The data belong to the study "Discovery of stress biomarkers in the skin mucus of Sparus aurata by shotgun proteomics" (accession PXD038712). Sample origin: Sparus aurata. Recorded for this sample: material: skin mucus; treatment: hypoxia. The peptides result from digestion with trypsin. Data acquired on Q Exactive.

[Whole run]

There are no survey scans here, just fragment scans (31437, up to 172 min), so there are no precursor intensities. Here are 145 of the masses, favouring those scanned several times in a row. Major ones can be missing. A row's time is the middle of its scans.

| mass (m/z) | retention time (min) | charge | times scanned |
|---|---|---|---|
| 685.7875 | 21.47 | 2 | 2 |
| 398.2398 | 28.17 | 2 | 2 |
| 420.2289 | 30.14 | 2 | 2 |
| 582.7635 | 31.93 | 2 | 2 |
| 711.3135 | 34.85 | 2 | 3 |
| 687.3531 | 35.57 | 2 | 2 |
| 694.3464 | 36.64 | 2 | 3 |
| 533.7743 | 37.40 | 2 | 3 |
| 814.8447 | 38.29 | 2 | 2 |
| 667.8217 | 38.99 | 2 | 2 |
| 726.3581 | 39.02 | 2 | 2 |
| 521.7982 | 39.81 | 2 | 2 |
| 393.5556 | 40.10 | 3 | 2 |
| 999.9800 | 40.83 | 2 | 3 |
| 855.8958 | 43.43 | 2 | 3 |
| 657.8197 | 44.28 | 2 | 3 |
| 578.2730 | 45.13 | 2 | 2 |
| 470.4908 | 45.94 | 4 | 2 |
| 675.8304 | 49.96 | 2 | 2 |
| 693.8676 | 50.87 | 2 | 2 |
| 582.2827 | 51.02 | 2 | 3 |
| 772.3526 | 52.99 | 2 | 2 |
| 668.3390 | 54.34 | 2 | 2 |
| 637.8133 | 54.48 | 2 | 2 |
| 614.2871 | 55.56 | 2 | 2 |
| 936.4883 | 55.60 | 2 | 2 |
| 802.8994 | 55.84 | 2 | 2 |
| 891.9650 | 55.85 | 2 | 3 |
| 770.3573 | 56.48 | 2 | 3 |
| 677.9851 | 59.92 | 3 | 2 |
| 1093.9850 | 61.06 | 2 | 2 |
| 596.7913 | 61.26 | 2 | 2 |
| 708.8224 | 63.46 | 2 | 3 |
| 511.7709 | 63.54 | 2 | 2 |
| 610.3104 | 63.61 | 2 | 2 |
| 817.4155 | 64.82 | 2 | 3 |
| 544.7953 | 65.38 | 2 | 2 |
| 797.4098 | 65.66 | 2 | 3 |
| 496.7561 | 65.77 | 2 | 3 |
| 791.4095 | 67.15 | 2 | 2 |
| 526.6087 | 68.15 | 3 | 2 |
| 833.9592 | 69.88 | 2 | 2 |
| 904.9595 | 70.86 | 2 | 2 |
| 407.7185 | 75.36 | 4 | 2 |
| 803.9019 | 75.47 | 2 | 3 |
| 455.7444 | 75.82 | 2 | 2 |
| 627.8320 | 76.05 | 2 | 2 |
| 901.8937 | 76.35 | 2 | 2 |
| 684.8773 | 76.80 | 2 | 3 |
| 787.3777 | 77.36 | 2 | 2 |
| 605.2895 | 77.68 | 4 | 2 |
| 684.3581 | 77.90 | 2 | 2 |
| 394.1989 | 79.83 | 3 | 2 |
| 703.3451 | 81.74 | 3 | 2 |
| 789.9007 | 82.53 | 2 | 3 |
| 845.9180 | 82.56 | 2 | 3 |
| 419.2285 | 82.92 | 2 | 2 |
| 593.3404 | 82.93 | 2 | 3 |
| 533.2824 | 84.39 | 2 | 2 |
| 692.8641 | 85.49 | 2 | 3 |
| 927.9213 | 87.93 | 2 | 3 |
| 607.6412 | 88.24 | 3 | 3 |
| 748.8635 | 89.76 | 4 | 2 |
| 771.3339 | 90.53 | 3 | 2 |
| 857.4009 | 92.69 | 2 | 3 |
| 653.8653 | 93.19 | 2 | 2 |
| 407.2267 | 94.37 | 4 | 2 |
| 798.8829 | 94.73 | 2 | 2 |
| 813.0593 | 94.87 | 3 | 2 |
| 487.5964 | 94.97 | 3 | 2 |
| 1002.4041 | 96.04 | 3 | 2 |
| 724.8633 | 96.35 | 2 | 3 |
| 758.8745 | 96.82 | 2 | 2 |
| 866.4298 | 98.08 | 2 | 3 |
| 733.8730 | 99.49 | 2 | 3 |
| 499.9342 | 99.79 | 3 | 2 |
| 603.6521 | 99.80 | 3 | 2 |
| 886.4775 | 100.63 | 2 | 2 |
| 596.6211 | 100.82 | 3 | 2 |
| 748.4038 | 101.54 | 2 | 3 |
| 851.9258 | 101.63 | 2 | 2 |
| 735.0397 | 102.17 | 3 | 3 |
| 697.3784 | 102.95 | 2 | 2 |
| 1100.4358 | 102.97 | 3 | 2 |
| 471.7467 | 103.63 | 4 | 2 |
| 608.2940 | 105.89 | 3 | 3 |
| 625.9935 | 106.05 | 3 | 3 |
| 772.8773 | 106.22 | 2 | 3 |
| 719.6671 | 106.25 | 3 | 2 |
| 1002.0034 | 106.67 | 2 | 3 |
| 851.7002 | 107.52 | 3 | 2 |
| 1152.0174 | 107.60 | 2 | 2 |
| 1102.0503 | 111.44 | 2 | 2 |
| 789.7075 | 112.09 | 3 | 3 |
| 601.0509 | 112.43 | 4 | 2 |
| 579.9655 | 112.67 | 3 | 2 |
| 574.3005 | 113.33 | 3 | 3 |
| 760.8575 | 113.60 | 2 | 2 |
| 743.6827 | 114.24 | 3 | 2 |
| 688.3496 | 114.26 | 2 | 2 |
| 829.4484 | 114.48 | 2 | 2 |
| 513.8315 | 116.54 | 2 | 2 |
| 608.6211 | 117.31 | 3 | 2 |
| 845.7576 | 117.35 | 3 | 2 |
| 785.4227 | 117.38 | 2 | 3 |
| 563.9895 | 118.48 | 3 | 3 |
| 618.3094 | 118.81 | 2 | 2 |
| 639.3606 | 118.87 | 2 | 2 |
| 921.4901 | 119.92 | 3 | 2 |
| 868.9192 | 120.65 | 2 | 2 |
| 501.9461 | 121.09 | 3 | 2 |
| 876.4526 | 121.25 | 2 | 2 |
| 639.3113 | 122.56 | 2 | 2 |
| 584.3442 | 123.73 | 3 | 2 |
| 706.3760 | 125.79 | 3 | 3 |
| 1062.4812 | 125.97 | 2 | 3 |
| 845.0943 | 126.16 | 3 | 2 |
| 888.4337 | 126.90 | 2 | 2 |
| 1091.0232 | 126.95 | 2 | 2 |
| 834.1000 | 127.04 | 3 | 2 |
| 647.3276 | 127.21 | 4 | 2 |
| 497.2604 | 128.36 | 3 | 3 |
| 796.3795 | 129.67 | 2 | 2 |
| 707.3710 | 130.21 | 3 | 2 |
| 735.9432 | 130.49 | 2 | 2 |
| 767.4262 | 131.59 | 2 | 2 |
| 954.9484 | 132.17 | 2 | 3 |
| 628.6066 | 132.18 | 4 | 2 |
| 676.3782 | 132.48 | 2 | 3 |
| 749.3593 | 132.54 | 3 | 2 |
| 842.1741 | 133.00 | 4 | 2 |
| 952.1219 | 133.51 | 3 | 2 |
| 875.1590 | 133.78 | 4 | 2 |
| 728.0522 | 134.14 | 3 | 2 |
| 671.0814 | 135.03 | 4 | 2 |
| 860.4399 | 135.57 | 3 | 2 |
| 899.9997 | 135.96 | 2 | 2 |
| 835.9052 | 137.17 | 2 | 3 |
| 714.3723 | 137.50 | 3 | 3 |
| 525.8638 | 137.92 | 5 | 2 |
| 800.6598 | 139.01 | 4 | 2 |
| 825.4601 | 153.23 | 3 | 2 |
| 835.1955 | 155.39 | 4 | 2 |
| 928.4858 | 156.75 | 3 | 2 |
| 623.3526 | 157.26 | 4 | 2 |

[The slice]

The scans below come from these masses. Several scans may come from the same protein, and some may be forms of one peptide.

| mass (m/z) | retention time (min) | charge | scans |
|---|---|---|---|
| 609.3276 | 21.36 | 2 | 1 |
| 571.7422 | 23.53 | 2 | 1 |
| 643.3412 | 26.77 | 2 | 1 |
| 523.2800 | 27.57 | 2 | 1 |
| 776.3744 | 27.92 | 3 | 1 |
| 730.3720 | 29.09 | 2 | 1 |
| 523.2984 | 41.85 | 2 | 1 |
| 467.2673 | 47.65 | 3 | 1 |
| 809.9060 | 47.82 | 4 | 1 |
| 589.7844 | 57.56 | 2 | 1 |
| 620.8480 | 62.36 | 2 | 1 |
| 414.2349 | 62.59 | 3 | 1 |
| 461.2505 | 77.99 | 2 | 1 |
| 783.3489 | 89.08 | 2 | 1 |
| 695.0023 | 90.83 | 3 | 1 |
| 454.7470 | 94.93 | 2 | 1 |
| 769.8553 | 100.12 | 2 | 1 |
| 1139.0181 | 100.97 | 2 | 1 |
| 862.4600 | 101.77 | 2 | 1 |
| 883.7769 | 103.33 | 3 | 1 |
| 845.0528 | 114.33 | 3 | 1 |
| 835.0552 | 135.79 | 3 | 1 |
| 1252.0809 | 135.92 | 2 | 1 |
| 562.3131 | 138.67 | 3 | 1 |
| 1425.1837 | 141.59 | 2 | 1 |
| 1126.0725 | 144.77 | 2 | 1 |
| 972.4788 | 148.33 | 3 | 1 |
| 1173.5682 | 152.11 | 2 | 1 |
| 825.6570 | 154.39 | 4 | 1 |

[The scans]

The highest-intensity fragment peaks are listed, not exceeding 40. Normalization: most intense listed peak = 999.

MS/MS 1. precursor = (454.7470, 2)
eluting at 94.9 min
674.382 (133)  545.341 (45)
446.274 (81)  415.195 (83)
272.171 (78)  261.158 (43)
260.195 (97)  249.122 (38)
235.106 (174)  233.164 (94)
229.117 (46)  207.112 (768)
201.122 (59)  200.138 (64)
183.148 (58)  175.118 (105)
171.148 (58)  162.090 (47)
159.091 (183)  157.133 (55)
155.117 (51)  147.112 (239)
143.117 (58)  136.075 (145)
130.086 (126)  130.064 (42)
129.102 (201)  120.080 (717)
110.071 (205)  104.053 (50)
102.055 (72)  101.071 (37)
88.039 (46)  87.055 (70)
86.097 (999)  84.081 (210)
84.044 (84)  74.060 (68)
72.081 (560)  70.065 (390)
Top hit: SFEVWIK
Match confidence: 99%
From: SGT1 homolog, MIS12 kinetochore complex assembly cochaperone (SUGT1, A0A671WQ40)
Annotation: immonium V = 72.081; immonium E-H2O = 84.044; immonium K-NH3 = 84.081; immonium L/I = 86.097; immonium E = 102.055; immonium F = 120.080; y1-H2O = 129.102; y1-NH3 = 130.086; y1 = 147.112; immonium W = 159.091; internal EV-CO = 201.122; a2 = 207.112; internal EV = 229.117; b2 = 235.106; y2 = 260.195; internal EVW = 415.195; y3 = 446.274; y4 = 545.341; y5 = 674.382

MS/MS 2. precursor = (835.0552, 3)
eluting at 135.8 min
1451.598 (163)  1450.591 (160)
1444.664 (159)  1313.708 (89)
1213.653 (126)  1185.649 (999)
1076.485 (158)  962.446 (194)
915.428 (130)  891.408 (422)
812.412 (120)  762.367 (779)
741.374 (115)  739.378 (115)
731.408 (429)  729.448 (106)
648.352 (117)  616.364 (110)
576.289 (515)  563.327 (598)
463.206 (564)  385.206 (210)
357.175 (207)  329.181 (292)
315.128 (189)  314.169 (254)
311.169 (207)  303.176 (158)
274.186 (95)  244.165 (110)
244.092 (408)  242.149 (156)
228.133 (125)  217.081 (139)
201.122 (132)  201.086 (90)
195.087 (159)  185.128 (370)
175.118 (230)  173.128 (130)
Top hit: ALEALNEALQGDSDNAEWLC(cam)QR
Match confidence: 99%
From: SGT1 homolog, MIS12 kinetochore complex assembly cochaperone (SUGT1, A0A671WQ40)
Annotation: y1 = 175.118; b2 = 185.128; internal EA = 201.086; internal LN = 228.133; internal LQ = 242.149; internal NE = 244.092; y2 = 303.176; b3 = 314.169; internal NEA = 315.128; internal LNE = 357.175; b4 = 385.206; y3 = 463.206; y4 = 576.289; b7 = 741.374; y5 = 762.367; b8 = 812.412; y6 = 891.408; y7 = 962.446; y8 = 1076.485; y12 = 1450.591; y12 13C = 1451.598

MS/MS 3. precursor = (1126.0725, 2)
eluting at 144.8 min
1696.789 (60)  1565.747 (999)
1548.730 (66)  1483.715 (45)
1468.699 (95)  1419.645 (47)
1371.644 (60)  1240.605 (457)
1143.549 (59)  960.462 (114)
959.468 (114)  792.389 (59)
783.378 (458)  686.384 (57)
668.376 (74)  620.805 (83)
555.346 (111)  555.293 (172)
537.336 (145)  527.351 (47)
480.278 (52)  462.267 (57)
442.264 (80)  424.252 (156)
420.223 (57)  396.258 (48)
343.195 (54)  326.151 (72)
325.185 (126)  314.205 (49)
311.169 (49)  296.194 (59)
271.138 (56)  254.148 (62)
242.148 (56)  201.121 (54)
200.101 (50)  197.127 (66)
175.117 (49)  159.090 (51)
Top hit: AGLTVLMPPMPPSPANAWC(cam)LK
Match confidence: 99%
From: Alpha-L-fucosidase (FUCA1, A0A671U1Y4)
Annotation: immonium W = 159.090; internal TV = 201.121; b3 = 242.148; internal LTV-H2O = 296.194; internal LTV = 314.205; b4-H2O = 325.185; internal MPP = 326.151; b4 = 343.195; y3 = 420.223; b5-H2O = 424.252; b5 = 442.264; a6 = 527.351; b6-H2O = 537.336; b6 = 555.346; y11++ = 620.805; b7-H2O = 668.376; b7 = 686.384; y14++ = 783.378; y8 = 959.468; y10 = 1143.549; y11 = 1240.605; y12 = 1371.644; y13 = 1468.699; y14-NH3 = 1548.730; y14 = 1565.747; y15 = 1696.789

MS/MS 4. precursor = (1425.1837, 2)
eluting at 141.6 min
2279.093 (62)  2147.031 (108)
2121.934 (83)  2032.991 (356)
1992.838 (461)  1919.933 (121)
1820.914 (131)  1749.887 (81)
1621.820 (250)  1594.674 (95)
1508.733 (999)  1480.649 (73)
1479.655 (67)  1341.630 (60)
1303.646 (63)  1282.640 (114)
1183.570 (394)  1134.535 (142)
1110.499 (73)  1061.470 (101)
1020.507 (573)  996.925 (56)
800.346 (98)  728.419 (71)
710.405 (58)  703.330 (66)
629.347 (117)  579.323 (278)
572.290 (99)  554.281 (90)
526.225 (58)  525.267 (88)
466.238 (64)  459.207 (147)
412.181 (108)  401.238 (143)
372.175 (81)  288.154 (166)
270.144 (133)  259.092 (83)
Top hit: TVEELMNPDAQLPEVYPSAADLYQR
Match confidence: 99%
From: IQ motif containing GTPase activating protein 1 (IQGAP1, A0A671W1W4)
Annotation: internal EE = 259.092; internal EEL = 372.175; internal PDAQ = 412.181; b4 = 459.207; y3 = 466.238; internal PDAQL = 525.267; b5-H2O = 554.281; b5 = 572.290; y4 = 579.323; b6 = 703.330; b7-NH3 = 800.346; y9 = 1020.507; y10 = 1183.570; y11 = 1282.640; b12 = 1341.630; y13 = 1508.733; y14 = 1621.820; y15 = 1749.887; y16 = 1820.914; y18 = 2032.991; y19 = 2147.031

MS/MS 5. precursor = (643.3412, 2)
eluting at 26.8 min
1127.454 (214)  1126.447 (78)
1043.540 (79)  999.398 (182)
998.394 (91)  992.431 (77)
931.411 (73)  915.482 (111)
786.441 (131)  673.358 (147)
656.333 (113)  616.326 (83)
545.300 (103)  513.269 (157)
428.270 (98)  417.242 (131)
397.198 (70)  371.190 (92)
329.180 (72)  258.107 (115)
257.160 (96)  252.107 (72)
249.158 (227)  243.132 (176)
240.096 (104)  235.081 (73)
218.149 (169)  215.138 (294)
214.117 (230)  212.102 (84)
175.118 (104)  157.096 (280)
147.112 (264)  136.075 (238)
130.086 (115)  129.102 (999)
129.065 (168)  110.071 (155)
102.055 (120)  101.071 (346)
Top hit: LEQELQQAQAK
Match confidence: 99%
From: Translocated promoter region, nuclear basket protein (TPR, A0A671VJL2)
Annotation: immonium Q = 101.071; immonium E = 102.055; y1-H2O = 129.102; y1-NH3 = 130.086; y1 = 147.112; a2 = 215.138; y2 = 218.149; b2 = 243.132; y3-NH3 = 329.180; b3 = 371.190; y4 = 417.242; y9-H2O++ = 513.269; y5 = 545.300; y6-NH3 = 656.333; y6 = 673.358; y7 = 786.441; y8 = 915.482; y9 = 1043.540

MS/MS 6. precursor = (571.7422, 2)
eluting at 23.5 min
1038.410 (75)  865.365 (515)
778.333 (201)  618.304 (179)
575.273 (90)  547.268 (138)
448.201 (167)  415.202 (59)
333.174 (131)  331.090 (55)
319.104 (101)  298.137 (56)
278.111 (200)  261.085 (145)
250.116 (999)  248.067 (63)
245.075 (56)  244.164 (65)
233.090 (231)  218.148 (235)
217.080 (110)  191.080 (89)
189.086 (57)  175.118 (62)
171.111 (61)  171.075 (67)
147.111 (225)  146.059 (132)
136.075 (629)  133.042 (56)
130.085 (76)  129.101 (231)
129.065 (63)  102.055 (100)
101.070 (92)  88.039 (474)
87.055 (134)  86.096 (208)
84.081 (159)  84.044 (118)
Top hit: NYSC(cam)AVDDAK
Match confidence: 99%
From: SGT1 homolog, MIS12 kinetochore complex assembly cochaperone (SUGT1, A0A671WQ40)
Annotation: immonium K-NH3 = 84.081; a1 = 87.055; immonium D = 88.039; y1-H2O = 129.101; y1-NH3 = 130.085; immonium C(cam) = 133.042; immonium Y = 136.075; y1 = 147.111; internal AV = 171.111; y2 = 218.148; internal SC(cam) = 248.067; a2 = 250.116; b2-NH3 = 261.085; b2 = 278.111; internal SC(cam)A = 319.104; y3 = 333.174; y4 = 448.201; y5 = 547.268; y6 = 618.304; y7 = 778.333; y8 = 865.365

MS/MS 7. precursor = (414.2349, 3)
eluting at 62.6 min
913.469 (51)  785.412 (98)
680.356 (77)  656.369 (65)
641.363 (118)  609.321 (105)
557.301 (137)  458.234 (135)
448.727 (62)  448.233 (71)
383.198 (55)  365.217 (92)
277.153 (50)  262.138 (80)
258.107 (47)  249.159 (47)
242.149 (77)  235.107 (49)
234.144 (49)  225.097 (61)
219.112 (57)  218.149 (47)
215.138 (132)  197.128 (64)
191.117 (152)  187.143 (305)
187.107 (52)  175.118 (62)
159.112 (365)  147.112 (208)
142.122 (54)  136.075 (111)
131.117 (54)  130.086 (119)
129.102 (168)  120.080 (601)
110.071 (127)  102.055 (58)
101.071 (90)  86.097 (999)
Top hit: ITLQEVVSHSK
Match confidence: 99%
From: IQ motif containing GTPase activating protein 1 (IQGAP1, A0A671W1W4)
Annotation: immonium L/I = 86.097; immonium Q = 101.071; immonium E = 102.055; immonium H = 110.071; y1-H2O = 129.102; y1-NH3 = 130.086; y1 = 147.112; internal VS-CO = 159.112; internal VS = 187.107; a2 = 187.143; b2-H2O = 197.128; b2 = 215.138; internal SH = 225.097; y2 = 234.144; internal LQ = 242.149; internal QE = 258.107; y8-H2O++ = 448.233; y8-NH3++ = 448.727; y4 = 458.234; y5 = 557.301; y6 = 656.369; y7 = 785.412; y8 = 913.469

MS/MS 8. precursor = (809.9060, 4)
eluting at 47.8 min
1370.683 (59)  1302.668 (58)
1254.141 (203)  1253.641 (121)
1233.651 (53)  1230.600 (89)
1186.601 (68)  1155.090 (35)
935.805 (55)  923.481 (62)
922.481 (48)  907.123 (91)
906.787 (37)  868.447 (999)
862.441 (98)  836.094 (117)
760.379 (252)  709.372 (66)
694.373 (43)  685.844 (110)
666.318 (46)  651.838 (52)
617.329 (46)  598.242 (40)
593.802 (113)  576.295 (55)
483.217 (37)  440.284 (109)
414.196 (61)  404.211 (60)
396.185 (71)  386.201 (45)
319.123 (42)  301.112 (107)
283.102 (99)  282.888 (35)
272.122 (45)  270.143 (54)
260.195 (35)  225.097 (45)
Top hit: GSSSLSDPPTANIRPTPSTPSPSNKPSPSTGSK
Match confidence: 90%
From: Translocated promoter region, nuclear basket protein (TPR, A0A671VJL2)
Annotation: internal PTA = 270.143; internal SPS = 272.122; b4-H2O = 301.112; b4 = 319.123; b5-H2O = 414.196; internal PSPSN = 483.217; y6 = 576.295; y12++ = 593.802; y14++ = 685.844; y8 = 760.379; y25+++ = 836.094; y26+++ = 868.447; y27+++ = 906.787; y27+++ 13C = 907.123; y28+++ = 935.805; y12 = 1186.601; b25-NH3++ = 1230.600; y25++ = 1253.641; y25++ 13C = 1254.141; y14 = 1370.683

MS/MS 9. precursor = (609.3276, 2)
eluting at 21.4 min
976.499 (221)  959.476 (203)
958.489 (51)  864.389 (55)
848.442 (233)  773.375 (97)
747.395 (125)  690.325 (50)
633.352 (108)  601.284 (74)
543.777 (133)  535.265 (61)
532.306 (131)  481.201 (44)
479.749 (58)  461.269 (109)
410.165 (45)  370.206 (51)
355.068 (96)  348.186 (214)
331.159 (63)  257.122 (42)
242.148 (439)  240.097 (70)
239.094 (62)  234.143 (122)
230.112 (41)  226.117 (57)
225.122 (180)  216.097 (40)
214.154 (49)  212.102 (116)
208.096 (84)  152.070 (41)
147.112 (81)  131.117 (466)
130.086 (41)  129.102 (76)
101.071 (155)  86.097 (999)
Top hit: LQQTNTALNSK
Match confidence: 99%
From: IQ motif containing GTPase activating protein 1 (IQGAP1, A0A671W1W4)
Annotation: immonium L/I = 86.097; immonium Q = 101.071; y1-H2O = 129.102; y1-NH3 = 130.086; y1 = 147.112; internal QT-H2O = 212.102; a2 = 214.154; internal TN = 216.097; b2-NH3 = 225.122; internal QT = 230.112; y2 = 234.143; b2 = 242.148; internal QQ = 257.122; y3-NH3 = 331.159; y3 = 348.186; b3 = 370.206; y4 = 461.269; y9-H2O++ = 479.749; y5 = 532.306; y10-H2O++ = 543.777; y6 = 633.352; y7 = 747.395; y8 = 848.442; y9-H2O = 958.489; y9-NH3 = 959.476; y9 = 976.499

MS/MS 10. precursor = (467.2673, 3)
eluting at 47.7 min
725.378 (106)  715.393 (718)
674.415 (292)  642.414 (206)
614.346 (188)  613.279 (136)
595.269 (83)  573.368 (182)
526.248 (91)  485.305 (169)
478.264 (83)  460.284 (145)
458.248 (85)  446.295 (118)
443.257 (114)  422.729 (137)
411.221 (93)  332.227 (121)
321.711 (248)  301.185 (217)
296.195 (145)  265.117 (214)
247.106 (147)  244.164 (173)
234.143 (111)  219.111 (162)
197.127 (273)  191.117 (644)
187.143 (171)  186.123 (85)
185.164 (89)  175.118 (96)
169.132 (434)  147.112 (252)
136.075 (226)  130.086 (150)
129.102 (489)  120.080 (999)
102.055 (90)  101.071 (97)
Top hit: PVVDDSLTLQGKK
Match confidence: 99%
From: IQ motif containing GTPase activating protein 1 (IQGAP1, A0A671W1W4)
Annotation: immonium Q = 101.071; y1-H2O = 129.102; y1-NH3 = 130.086; y1 = 147.112; a2 = 169.132; b2 = 197.127; b3 = 296.195; y3 = 332.227; b4 = 411.221; y4-NH3 = 443.257; y4 = 460.284; b5 = 526.248; y5 = 573.368; b6-H2O = 595.269; b6 = 613.279; y6 = 674.415

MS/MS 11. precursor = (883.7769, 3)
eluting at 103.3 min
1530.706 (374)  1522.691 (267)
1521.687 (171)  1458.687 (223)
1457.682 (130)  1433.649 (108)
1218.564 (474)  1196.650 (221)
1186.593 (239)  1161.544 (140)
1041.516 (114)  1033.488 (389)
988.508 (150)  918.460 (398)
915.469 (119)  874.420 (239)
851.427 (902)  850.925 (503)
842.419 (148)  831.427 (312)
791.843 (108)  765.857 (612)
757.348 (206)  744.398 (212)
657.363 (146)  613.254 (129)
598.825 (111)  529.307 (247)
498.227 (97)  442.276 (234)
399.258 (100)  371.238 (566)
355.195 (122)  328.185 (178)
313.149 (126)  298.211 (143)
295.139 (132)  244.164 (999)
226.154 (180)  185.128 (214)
Top hit: ALLTQSTGFSLPSQGQDSSSQSAPVR
Match confidence: 99%
From: Translocated promoter region, nuclear basket protein (TPR, A0A671VJL2)
Annotation: b2 = 185.128; internal PSQ-H2O = 295.139; b3 = 298.211; internal PSQ = 313.149; internal SAPV = 355.195; y3 = 371.238; b4 = 399.258; y4 = 442.276; internal PSQGQ = 498.227; y5 = 529.307; internal PSQGQD = 613.254; y6 = 657.363; y7 = 744.398; y15-NH3++ = 757.348; y15++ = 765.857; y8 = 831.427; y9 = 918.460; b10-H2O = 988.508; y10 = 1033.488; y11 = 1161.544; y12 = 1218.564; y14 = 1433.649; y15 = 1530.706

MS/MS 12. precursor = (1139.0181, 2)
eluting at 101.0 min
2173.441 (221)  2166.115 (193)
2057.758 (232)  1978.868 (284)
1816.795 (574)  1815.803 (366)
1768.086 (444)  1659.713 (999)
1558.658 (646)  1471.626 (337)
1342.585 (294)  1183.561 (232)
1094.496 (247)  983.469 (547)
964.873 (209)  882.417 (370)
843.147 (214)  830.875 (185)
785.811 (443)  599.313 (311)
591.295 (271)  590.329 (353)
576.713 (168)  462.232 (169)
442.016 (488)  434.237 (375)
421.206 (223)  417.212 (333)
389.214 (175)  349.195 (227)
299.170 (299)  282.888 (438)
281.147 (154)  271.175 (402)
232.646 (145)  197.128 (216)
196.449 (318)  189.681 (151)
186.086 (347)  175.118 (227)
Top hit: GAGLYGVTSEC(cam)AQTYQDDLTK
Match confidence: 99%
From: IQ motif containing GTPase activating protein 1 (IQGAP1, A0A671W1W4)
Annotation: b3 = 186.086; a4 = 271.175; b4 = 299.170; internal YGVT = 421.206; a5 = 434.237; b5 = 462.232; y5 = 591.295; y7 = 882.417; y8 = 983.469; y9-NH3 = 1094.496; y11 = 1342.585; y12 = 1471.626; b15 = 1558.658; y14 = 1659.713; y16 = 1815.803; y16 13C = 1816.795; y17 = 1978.868

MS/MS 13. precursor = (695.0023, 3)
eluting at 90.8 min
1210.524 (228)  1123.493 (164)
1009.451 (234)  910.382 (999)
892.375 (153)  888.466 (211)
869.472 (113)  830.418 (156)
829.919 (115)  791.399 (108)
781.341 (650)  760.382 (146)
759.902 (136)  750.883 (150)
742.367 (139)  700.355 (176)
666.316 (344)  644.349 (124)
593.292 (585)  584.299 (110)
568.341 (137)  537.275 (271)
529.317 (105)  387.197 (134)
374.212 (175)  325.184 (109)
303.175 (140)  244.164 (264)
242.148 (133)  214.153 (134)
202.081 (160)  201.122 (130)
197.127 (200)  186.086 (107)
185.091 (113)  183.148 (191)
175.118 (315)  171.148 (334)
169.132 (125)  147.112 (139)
Top hit: QLSSSVTGLSNVEDEYAQR
Match confidence: 99%
From: IQ motif containing GTPase activating protein 1 (IQGAP1, A0A671W1W4)
Annotation: y1 = 175.118; internal LS = 201.122; internal SN = 202.081; a2 = 214.153; b2 = 242.148; y2 = 303.175; y3 = 374.212; y4 = 537.275; b6-H2O = 584.299; y5 = 666.316; b8-H2O = 742.367; b8 = 760.382; y6 = 781.341; y7-H2O = 892.375; y7 = 910.382; y8 = 1009.451; y9 = 1123.493; y10 = 1210.524

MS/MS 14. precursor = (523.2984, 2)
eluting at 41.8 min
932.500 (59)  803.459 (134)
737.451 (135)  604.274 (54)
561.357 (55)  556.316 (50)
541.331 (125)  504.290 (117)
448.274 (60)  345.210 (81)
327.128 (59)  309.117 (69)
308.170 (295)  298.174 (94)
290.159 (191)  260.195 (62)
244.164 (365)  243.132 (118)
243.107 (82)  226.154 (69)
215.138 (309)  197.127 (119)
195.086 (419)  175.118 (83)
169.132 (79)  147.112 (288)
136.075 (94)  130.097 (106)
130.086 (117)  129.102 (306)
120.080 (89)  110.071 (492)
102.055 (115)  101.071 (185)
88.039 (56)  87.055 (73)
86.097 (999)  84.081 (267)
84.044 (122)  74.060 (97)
Top hit: LENQLSTLK
Match confidence: 99%
From: Translocated promoter region, nuclear basket protein (TPR, A0A671VJL2)
Annotation: immonium T = 74.060; immonium E-H2O = 84.044; immonium K-NH3 = 84.081; immonium L/I = 86.097; immonium N = 87.055; immonium Q = 101.071; immonium E = 102.055; y1-H2O = 129.102; y1-NH3 = 130.086; y1 = 147.112; a2 = 215.138; b2 = 243.132; y2 = 260.195; y6++ = 345.210; y4 = 448.274; y5 = 561.357; y7 = 803.459; y8 = 932.500
Further peaks fit a co-eluting peptide: HGIPVPVTPK [z=2] - b2 = 195.086; y2 = 244.164; b3 = 308.170; b5 = 504.290; y5 = 541.331; y7 = 737.451

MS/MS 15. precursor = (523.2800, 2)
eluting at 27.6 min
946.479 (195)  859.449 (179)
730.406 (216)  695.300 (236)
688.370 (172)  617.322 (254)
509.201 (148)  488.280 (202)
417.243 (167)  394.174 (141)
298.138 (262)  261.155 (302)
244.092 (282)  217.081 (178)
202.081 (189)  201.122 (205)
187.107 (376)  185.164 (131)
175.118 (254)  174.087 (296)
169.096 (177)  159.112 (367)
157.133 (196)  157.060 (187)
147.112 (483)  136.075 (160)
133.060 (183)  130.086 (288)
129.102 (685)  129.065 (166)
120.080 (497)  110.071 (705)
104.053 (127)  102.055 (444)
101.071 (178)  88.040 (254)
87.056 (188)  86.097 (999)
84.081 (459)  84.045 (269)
Top hit: VSELEAGVNK
Match confidence: 99%
From: Translocated promoter region, nuclear basket protein (TPR, A0A671VJL2)
Annotation: immonium E-H2O = 84.045; immonium K-NH3 = 84.081; immonium L/I = 86.097; immonium N = 87.056; immonium E = 102.055; y1-H2O = 129.102; y1-NH3 = 130.086; y1 = 147.112; a2 = 159.112; b2-H2O = 169.096; b2 = 187.107; y2 = 261.155; b3-H2O = 298.138; y4 = 417.243; y5 = 488.280; y6 = 617.322; y7 = 730.406; y8 = 859.449; y9 = 946.479

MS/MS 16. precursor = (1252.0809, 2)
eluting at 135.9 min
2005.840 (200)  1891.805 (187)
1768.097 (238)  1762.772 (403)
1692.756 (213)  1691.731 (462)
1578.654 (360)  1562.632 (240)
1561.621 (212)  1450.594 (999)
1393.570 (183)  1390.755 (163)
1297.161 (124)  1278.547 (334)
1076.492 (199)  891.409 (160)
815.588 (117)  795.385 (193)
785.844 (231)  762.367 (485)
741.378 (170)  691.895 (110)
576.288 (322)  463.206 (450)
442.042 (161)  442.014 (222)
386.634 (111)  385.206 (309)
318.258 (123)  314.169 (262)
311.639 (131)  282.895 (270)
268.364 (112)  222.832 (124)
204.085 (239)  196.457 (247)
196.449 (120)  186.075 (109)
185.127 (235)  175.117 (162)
The same neutral mass as scan 2, at another charge and at about the same time. The peaks in common include scan 2's b7, y1, y3, y4, y5, y6, y8 and y12.
Top hit: ALEALNEALQGDSDNAEWLC(cam)QR
Match confidence: 99%
From: SGT1 homolog, MIS12 kinetochore complex assembly cochaperone (SUGT1, A0A671WQ40)
Annotation: y1 = 175.117; b2 = 185.127; b3 = 314.169; b4 = 385.206; y3 = 463.206; y4 = 576.288; b7 = 741.378; y5 = 762.367; b8-NH3 = 795.385; y6 = 891.409; y8 = 1076.492; y10 = 1278.547; y11 = 1393.570; y12 = 1450.594; y13-NH3 = 1561.621; y13-NH3 13C = 1562.632; y13 = 1578.654; y14 = 1691.731; y15 = 1762.772; y16 = 1891.805; y17 = 2005.840

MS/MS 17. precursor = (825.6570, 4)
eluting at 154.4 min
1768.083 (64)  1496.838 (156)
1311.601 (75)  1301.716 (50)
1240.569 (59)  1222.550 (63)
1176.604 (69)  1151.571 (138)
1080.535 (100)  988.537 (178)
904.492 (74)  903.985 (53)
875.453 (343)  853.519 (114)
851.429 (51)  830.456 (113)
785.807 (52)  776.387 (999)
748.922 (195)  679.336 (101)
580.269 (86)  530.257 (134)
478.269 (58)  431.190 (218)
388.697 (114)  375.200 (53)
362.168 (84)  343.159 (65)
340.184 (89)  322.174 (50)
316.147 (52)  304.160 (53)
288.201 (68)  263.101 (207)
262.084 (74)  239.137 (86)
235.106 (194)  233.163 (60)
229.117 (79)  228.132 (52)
Top hit: DFVSVVAMGGNYLLNVGANSDGMIVPVFEER
Match confidence: 90%
From: Alpha-L-fucosidase (FUCA1, A0A671U1Y4)
Annotation: internal LN = 228.132; a2 = 235.106; b2 = 263.101; y2 = 304.160; b3 = 362.168; y6++ = 388.697; b4-H2O = 431.190; b5-H2O = 530.257; y4 = 580.269; y5 = 679.336; y6 = 776.387; y7 = 875.453; y8 = 988.537; y10 = 1176.604; b12-H2O = 1222.550

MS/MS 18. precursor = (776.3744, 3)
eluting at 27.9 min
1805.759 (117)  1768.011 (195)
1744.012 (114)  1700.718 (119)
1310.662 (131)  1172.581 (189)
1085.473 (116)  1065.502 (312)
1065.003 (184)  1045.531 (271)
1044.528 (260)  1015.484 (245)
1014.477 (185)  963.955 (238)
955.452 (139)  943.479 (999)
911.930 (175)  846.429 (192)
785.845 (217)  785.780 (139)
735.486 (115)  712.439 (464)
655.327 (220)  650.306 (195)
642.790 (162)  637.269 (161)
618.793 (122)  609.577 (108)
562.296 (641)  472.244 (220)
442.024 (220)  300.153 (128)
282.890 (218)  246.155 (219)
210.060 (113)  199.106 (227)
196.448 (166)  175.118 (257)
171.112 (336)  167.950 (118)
Top hit: TPTTSSTDQVHQTPPVSSTEAR
Match confidence: 99%
From: G protein signaling modulator 2, like (LOC115591720, A0A671XWQ8)
Annotation: a2 = 171.112; y1 = 175.118; b2 = 199.106; y2 = 246.155; b3 = 300.153; y9++ = 472.244; y6 = 650.306; y12++ = 655.327; y8 = 846.429; y17-NH3++ = 911.930; y9 = 943.479; y18++ = 963.955; y19++ = 1014.477; y10 = 1044.528; y10 13C = 1045.531; y20++ = 1065.003; y20++ 13C = 1065.502; y11 = 1172.581

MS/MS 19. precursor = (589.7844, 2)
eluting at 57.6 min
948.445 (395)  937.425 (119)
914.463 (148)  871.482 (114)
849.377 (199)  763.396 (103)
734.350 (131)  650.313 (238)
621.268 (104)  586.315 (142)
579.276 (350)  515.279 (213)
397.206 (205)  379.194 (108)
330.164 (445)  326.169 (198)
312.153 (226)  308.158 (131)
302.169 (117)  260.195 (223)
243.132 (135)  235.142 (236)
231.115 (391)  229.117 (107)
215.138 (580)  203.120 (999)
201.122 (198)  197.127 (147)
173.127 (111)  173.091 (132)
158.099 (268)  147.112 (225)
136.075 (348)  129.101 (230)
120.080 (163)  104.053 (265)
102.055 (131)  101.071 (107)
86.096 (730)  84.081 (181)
Top hit: MVVDLSEEEK
Match confidence: 99%
From: SGT1 homolog, MIS12 kinetochore complex assembly cochaperone (SUGT1, A0A671WQ40)
Annotation: immonium K-NH3 = 84.081; immonium L/I = 86.096; immonium E = 102.055; immonium M = 104.053; y1-H2O = 129.101; y1 = 147.112; a2 = 203.120; b2 = 231.115; internal LSE-H2O = 312.153; internal LSE = 330.164; y5 = 621.268; y6 = 734.350; y7 = 849.377; y8 = 948.445

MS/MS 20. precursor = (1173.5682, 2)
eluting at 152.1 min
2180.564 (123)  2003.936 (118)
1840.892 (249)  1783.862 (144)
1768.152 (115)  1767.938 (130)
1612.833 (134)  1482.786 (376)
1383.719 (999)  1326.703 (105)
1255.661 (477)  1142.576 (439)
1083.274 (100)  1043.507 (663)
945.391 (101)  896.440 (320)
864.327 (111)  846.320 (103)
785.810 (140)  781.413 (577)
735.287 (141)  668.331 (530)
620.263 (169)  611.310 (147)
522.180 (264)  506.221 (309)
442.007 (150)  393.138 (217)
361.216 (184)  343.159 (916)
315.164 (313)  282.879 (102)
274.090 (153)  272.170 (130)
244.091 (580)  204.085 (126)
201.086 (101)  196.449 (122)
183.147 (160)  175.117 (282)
Top hit: (ac)-SGGVYGGDEVGALVFDIGSYSVR
Match confidence: 99%
From: Actin-like protein 6A (ACTL6A, A0A671Z003)
Annotation: y1 = 175.117; b3 = 244.091; a4 = 315.164; b4 = 343.159; y3 = 361.216; internal YGGD = 393.138; b5 = 506.221; y5 = 611.310; b7 = 620.263; y6 = 668.331; b8 = 735.287; y7 = 781.413; b9-H2O = 846.320; b9 = 864.327; y8 = 896.440; b10-H2O = 945.391; y9 = 1043.507; y10 = 1142.576; y11 = 1255.661; y12 = 1326.703; y13 = 1383.719; y14 = 1482.786; y17 = 1783.862; y18 = 1840.892; y19 = 2003.936

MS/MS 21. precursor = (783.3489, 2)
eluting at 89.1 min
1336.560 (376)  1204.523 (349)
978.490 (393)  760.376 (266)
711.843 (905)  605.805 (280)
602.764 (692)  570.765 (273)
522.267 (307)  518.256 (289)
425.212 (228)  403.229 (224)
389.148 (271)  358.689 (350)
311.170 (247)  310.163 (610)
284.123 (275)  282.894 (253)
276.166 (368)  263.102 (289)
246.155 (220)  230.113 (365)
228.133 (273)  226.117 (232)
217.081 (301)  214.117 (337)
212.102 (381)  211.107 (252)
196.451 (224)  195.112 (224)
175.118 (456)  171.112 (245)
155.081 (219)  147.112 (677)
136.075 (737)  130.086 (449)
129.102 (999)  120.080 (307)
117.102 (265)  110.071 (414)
Top hit: FDVPGEANVEM(ox)DAR
Match confidence: 90%
From: IQ motif containing GTPase activating protein 1 (IQGAP1, A0A671W1W4)
Annotation: immonium F = 120.080; y1 = 175.118; y2 = 246.155; b2 = 263.102; y11-CH4SO++ = 570.765; y11++ = 602.764; y11 = 1204.523

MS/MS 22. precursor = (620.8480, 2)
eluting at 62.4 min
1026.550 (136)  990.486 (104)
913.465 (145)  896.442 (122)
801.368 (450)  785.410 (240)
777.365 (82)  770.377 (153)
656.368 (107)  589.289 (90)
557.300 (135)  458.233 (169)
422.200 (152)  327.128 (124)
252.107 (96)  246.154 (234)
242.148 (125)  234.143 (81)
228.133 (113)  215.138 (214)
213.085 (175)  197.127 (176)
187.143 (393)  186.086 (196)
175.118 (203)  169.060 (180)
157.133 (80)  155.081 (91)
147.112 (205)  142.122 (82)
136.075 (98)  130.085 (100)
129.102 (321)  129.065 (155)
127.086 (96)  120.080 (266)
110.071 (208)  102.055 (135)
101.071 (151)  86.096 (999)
Same neutral mass as scan 7, in a different charge state and at about the same time. Shared peaks include scan 7's b2, y1, y2, y4, y5, y6, y7 and y8.
Top hit: ITLQEVVSHSK
Match confidence: 99%
From: IQ motif containing GTPase activating protein 1 (IQGAP1, A0A671W1W4)
Annotation: immonium L/I = 86.096; immonium Q = 101.071; immonium E = 102.055; immonium H = 110.071; y1-H2O = 129.102; y1-NH3 = 130.085; y1 = 147.112; a2 = 187.143; b2-H2O = 197.127; b2 = 215.138; y2 = 234.143; internal LQ = 242.148; y4 = 458.233; y5 = 557.300; y6 = 656.368; y7 = 785.410; y8-NH3 = 896.442; y8 = 913.465; y9 = 1026.550

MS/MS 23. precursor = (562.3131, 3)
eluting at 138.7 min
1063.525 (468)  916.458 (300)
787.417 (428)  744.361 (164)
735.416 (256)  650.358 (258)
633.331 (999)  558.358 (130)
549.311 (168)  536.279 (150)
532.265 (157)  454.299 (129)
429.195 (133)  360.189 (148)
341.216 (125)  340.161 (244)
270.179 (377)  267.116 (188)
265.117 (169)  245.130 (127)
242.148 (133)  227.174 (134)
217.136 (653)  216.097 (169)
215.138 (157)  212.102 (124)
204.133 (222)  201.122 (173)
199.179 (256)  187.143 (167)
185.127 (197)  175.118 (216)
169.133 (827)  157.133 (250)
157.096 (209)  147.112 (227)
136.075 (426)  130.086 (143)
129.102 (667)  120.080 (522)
Top hit: GVLIAIEDLQPNQFK
Match confidence: 90%
From: IQ motif containing GTPase activating protein 1 (IQGAP1, A0A671W1W4)
Annotation: immonium F = 120.080; a2 = 129.102; y1-NH3 = 130.086; y1 = 147.112; b2 = 157.096; b3 = 270.179; internal QPN = 340.161; internal AIED = 429.195; b5 = 454.299; y4 = 536.279; y5 = 633.331; y6-NH3 = 744.361
Further peaks fit a co-eluting peptide: IMYTIFEHTFQVR [z=3] - y1 = 175.118; b2 = 245.130; y4 = 549.311; y5 = 650.358; y6 = 787.417; y7 = 916.458; y8 = 1063.525

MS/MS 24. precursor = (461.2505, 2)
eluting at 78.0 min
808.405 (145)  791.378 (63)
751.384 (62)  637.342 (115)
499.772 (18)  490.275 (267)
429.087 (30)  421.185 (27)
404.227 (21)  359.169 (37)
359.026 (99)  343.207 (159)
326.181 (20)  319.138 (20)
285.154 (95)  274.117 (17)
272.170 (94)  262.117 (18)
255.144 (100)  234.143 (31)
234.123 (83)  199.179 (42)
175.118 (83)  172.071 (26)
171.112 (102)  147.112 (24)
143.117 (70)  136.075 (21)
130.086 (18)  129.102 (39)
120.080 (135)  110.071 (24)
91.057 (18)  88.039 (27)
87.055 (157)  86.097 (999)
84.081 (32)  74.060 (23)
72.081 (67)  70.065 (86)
Top hit: LGNFFAPR
Match confidence: 99%
From: IQ motif containing GTPase activating protein 1 (IQGAP1, A0A671W1W4)
Annotation: immonium P = 70.065; immonium L/I = 86.097; immonium N = 87.055; immonium F = 120.080; a2 = 143.117; b2 = 171.112; internal GN = 172.071; y1 = 175.118; internal NF-CO = 234.123; y2-NH3 = 255.144; internal NF = 262.117; y2 = 272.170; b3 = 285.154; internal GNF = 319.138; y3-NH3 = 326.181; y3 = 343.207; y4 = 490.275; y5 = 637.342; y6 = 751.384; y7-NH3 = 791.378; y7 = 808.405

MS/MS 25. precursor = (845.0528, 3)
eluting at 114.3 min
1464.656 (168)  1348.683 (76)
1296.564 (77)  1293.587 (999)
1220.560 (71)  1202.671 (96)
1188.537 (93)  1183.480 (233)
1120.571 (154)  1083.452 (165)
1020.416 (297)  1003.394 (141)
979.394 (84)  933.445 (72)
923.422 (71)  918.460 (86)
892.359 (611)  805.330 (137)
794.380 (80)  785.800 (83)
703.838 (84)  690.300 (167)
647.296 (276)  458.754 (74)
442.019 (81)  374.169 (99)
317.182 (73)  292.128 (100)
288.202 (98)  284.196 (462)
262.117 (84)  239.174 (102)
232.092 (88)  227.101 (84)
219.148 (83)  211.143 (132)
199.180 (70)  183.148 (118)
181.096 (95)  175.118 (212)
Top hit: SSGLYTSPEFPAIYQSDEEQER
Match confidence: 90%
From: Vacuolar fusion protein MON1 homolog (MON1A, A0A671WR09)
Annotation: y1 = 175.118; b3 = 232.092; internal PEF = 374.169; y5 = 690.300; y6 = 805.330; y7 = 892.359; y8-NH3 = 1003.394; y8 = 1020.416; y9 = 1183.480; y10 = 1296.564; y12 = 1464.656

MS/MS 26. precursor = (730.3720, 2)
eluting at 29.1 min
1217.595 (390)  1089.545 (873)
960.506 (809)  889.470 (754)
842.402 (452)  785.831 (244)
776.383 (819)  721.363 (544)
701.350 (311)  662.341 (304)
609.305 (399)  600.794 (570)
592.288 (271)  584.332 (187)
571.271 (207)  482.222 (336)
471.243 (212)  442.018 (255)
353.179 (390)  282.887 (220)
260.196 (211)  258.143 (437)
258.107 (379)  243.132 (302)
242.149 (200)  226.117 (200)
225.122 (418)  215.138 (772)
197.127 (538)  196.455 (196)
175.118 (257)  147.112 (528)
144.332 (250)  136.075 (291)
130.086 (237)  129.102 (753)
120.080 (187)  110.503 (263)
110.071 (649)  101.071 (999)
Top hit: ELQEALNTEREK
Match confidence: 99%
From: Translocated promoter region, nuclear basket protein (TPR, A0A671VJL2)
Annotation: immonium Q = 101.071; y1-H2O = 129.102; y1-NH3 = 130.086; y1 = 147.112; a2 = 215.138; b2-H2O = 225.122; internal LQ = 242.149; b2 = 243.132; internal QE = 258.107; y2-H2O = 258.143; b3-H2O = 353.179; b4-H2O = 482.222; b5 = 571.271; y10-NH3++ = 600.794; y10++ = 609.305; y5 = 662.341; prec-H2O++ = 721.363; y6 = 776.383; y7 = 889.470; y8 = 960.506; y9 = 1089.545; y10 = 1217.595

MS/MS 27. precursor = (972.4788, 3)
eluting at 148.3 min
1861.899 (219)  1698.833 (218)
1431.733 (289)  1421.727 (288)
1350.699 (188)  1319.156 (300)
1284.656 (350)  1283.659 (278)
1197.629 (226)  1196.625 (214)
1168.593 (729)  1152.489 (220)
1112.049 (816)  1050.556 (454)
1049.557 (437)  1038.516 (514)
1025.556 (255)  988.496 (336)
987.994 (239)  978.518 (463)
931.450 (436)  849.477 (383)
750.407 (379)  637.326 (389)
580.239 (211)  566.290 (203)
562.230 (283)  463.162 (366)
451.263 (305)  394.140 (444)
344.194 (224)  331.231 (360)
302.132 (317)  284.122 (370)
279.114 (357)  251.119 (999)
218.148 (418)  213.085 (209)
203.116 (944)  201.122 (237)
Top hit: FMDSVIFTLYNYASNQREEYLLAK
Match confidence: 99%
From: IQ motif containing GTPase activating protein 1 (IQGAP1, A0A671W1W4)
Annotation: y2-NH3 = 201.122; y2 = 218.148; a2 = 251.119; b2 = 279.114; internal DSV-H2O = 284.122; internal DSV = 302.132; y3 = 331.231; b3 = 394.140; b4-H2O = 463.162; b5-H2O = 562.230; b5 = 580.239; y15++ = 931.450; y16++ = 987.994; y16++ 13C = 988.496; y17++ = 1038.516; y18++ = 1112.049; y19++ = 1168.593; y22++ = 1319.156; y11 = 1350.699; y12 = 1421.727; y14 = 1698.833; y15 = 1861.899

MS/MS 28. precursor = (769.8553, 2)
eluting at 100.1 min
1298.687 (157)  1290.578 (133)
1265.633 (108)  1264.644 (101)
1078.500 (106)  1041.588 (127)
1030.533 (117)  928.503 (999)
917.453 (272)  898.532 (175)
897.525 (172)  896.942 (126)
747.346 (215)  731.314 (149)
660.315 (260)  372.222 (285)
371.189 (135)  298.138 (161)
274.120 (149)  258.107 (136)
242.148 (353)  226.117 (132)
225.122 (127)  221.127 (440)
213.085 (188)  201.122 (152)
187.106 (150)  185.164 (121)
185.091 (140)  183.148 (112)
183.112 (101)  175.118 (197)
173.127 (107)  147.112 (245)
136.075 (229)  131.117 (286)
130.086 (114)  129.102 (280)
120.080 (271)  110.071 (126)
Top hit: TFPDSFIDEDPQK
Match confidence: 90%
From: SGT1 homolog, MIS12 kinetochore complex assembly cochaperone (SUGT1, A0A671WQ40)
Annotation: immonium F = 120.080; y1-H2O = 129.102; y1-NH3 = 130.086; y1 = 147.112; a2 = 221.127; y3 = 372.222; y6 = 731.314; y9 = 1078.500; y11 = 1290.578
Further peaks fit a co-eluting peptide: LQEQIPEVSEIVR [z=2] - y1 = 175.118; b2 = 242.148; b3 = 371.189; y8 = 928.503; y9 = 1041.588; y11 = 1298.687

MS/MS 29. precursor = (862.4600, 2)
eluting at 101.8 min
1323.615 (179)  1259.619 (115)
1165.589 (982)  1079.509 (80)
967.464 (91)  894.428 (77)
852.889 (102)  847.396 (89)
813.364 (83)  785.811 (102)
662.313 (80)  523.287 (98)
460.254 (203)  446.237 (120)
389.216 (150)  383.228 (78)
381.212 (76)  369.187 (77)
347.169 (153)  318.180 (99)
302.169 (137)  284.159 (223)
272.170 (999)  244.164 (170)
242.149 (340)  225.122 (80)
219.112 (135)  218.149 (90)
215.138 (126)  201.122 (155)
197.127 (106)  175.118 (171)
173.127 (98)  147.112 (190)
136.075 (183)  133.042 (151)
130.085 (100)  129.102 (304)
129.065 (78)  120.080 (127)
Top hit: IQFAVPANAPTNLDPR
Match confidence: 90%
From: Protein phosphatase 1 regulatory subunit 1B (PPP1R1B, A0A671XFV1)
Annotation: immonium F = 120.080; y1 = 175.118; internal VP = 197.127; internal FA = 219.112; b2-NH3 = 225.122; b2 = 242.149; y2 = 272.170; internal FAV = 318.180; internal QFA = 347.169; y3-H2O = 369.187; b3 = 389.216; internal QFAV = 446.237; b4 = 460.254; y11 = 1165.589

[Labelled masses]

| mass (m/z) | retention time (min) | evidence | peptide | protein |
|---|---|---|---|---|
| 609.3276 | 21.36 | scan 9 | LQQTNTALNSK | IQGAP1 |
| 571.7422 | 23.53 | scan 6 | NYSC(cam)AVDDAK | SUGT1 |
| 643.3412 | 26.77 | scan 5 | LEQELQQAQAK | TPR |
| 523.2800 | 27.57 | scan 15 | VSELEAGVNK | TPR |
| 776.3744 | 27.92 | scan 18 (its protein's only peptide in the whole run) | TPTTSSTDQVHQTPPVSSTEAR | G protein signaling modulator 2, like (A0A671XWQ8) (rests on one peptide) |
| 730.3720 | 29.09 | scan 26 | ELQEALNTEREK | TPR |
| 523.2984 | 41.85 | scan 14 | LENQLSTLK | TPR |
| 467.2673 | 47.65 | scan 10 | PVVDDSLTLQGKK | IQGAP1 |
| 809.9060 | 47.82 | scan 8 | GSSSLSDPPTANIRPTPSTPSPSNKPSPSTGSK | TPR |
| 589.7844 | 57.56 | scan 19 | MVVDLSEEEK | SUGT1 |
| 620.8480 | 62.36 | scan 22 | ITLQEVVSHSK | IQGAP1 |
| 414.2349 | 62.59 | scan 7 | ITLQEVVSHSK | IQGAP1 |
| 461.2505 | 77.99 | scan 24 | LGNFFAPR | IQGAP1 |
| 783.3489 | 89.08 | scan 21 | FDVPGEANVEM(ox)DAR | IQGAP1 |
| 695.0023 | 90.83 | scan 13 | QLSSSVTGLSNVEDEYAQR | IQGAP1 |
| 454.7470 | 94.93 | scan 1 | SFEVWIK | SUGT1 |
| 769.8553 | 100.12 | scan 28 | TFPDSFIDEDPQK | SUGT1 |
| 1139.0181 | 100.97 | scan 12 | GAGLYGVTSEC(cam)AQTYQDDLTK | IQGAP1 |
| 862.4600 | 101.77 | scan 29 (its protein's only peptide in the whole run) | IQFAVPANAPTNLDPR | PPP1R1B (rests on one peptide) |
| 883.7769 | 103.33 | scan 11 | ALLTQSTGFSLPSQGQDSSSQSAPVR | TPR |
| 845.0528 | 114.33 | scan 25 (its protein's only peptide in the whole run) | SSGLYTSPEFPAIYQSDEEQER | MON1A (rests on one peptide) |
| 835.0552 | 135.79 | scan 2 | ALEALNEALQGDSDNAEWLC(cam)QR | SUGT1 |
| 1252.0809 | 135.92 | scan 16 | ALEALNEALQGDSDNAEWLC(cam)QR | SUGT1 |
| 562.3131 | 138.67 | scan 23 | GVLIAIEDLQPNQFK | IQGAP1 |
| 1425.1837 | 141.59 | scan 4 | TVEELMNPDAQLPEVYPSAADLYQR | IQGAP1 |
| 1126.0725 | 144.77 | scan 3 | AGLTVLMPPMPPSPANAWC(cam)LK | FUCA1 |
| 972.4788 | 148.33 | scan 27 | FMDSVIFTLYNYASNQREEYLLAK | IQGAP1 |
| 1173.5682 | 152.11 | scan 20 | (ac)-SGGVYGGDEVGALVFDIGSYSVR | ACTL6A |
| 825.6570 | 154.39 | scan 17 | DFVSVVAMGGNYLLNVGANSDGMIVPVFEER | FUCA1 |

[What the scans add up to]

- Scans 1, 2, 6, 16, 19 and 28: 5 peptides of SGT1 homolog, MIS12 kinetochore complex assembly cochaperone (SUGT1, A0A671WQ40). These scans cover residues 6-40, 49-58, 103-109 and 248-257 of its 323 residues.
- Scans 3 and 17: 2 peptides of Alpha-L-fucosidase (FUCA1, A0A671U1Y4). These scans cover residues 317-347 and 433-453 of its 458 residues.
- Scans 4, 7, 9, 10, 12, 13, 21, 22, 23, 24 and 27: 10 peptides of IQ motif containing GTPase activating protein 1 (IQGAP1, A0A671W1W4). These scans cover residues 79-86, 404-428, 475-493, 647-667, 922-932, 998-1021, 1366-1379, 1440-1452, 1502-1512 and 1568-1582 of its 1653 residues.
- Scans 5, 8, 11, 14, 15 and 26: 6 peptides of Translocated promoter region, nuclear basket protein (TPR, A0A671VJL2). These scans cover residues 225-233, 536-545, 576-601, 1199-1210, 1248-1258 and 1584-1616 of its 2072 residues.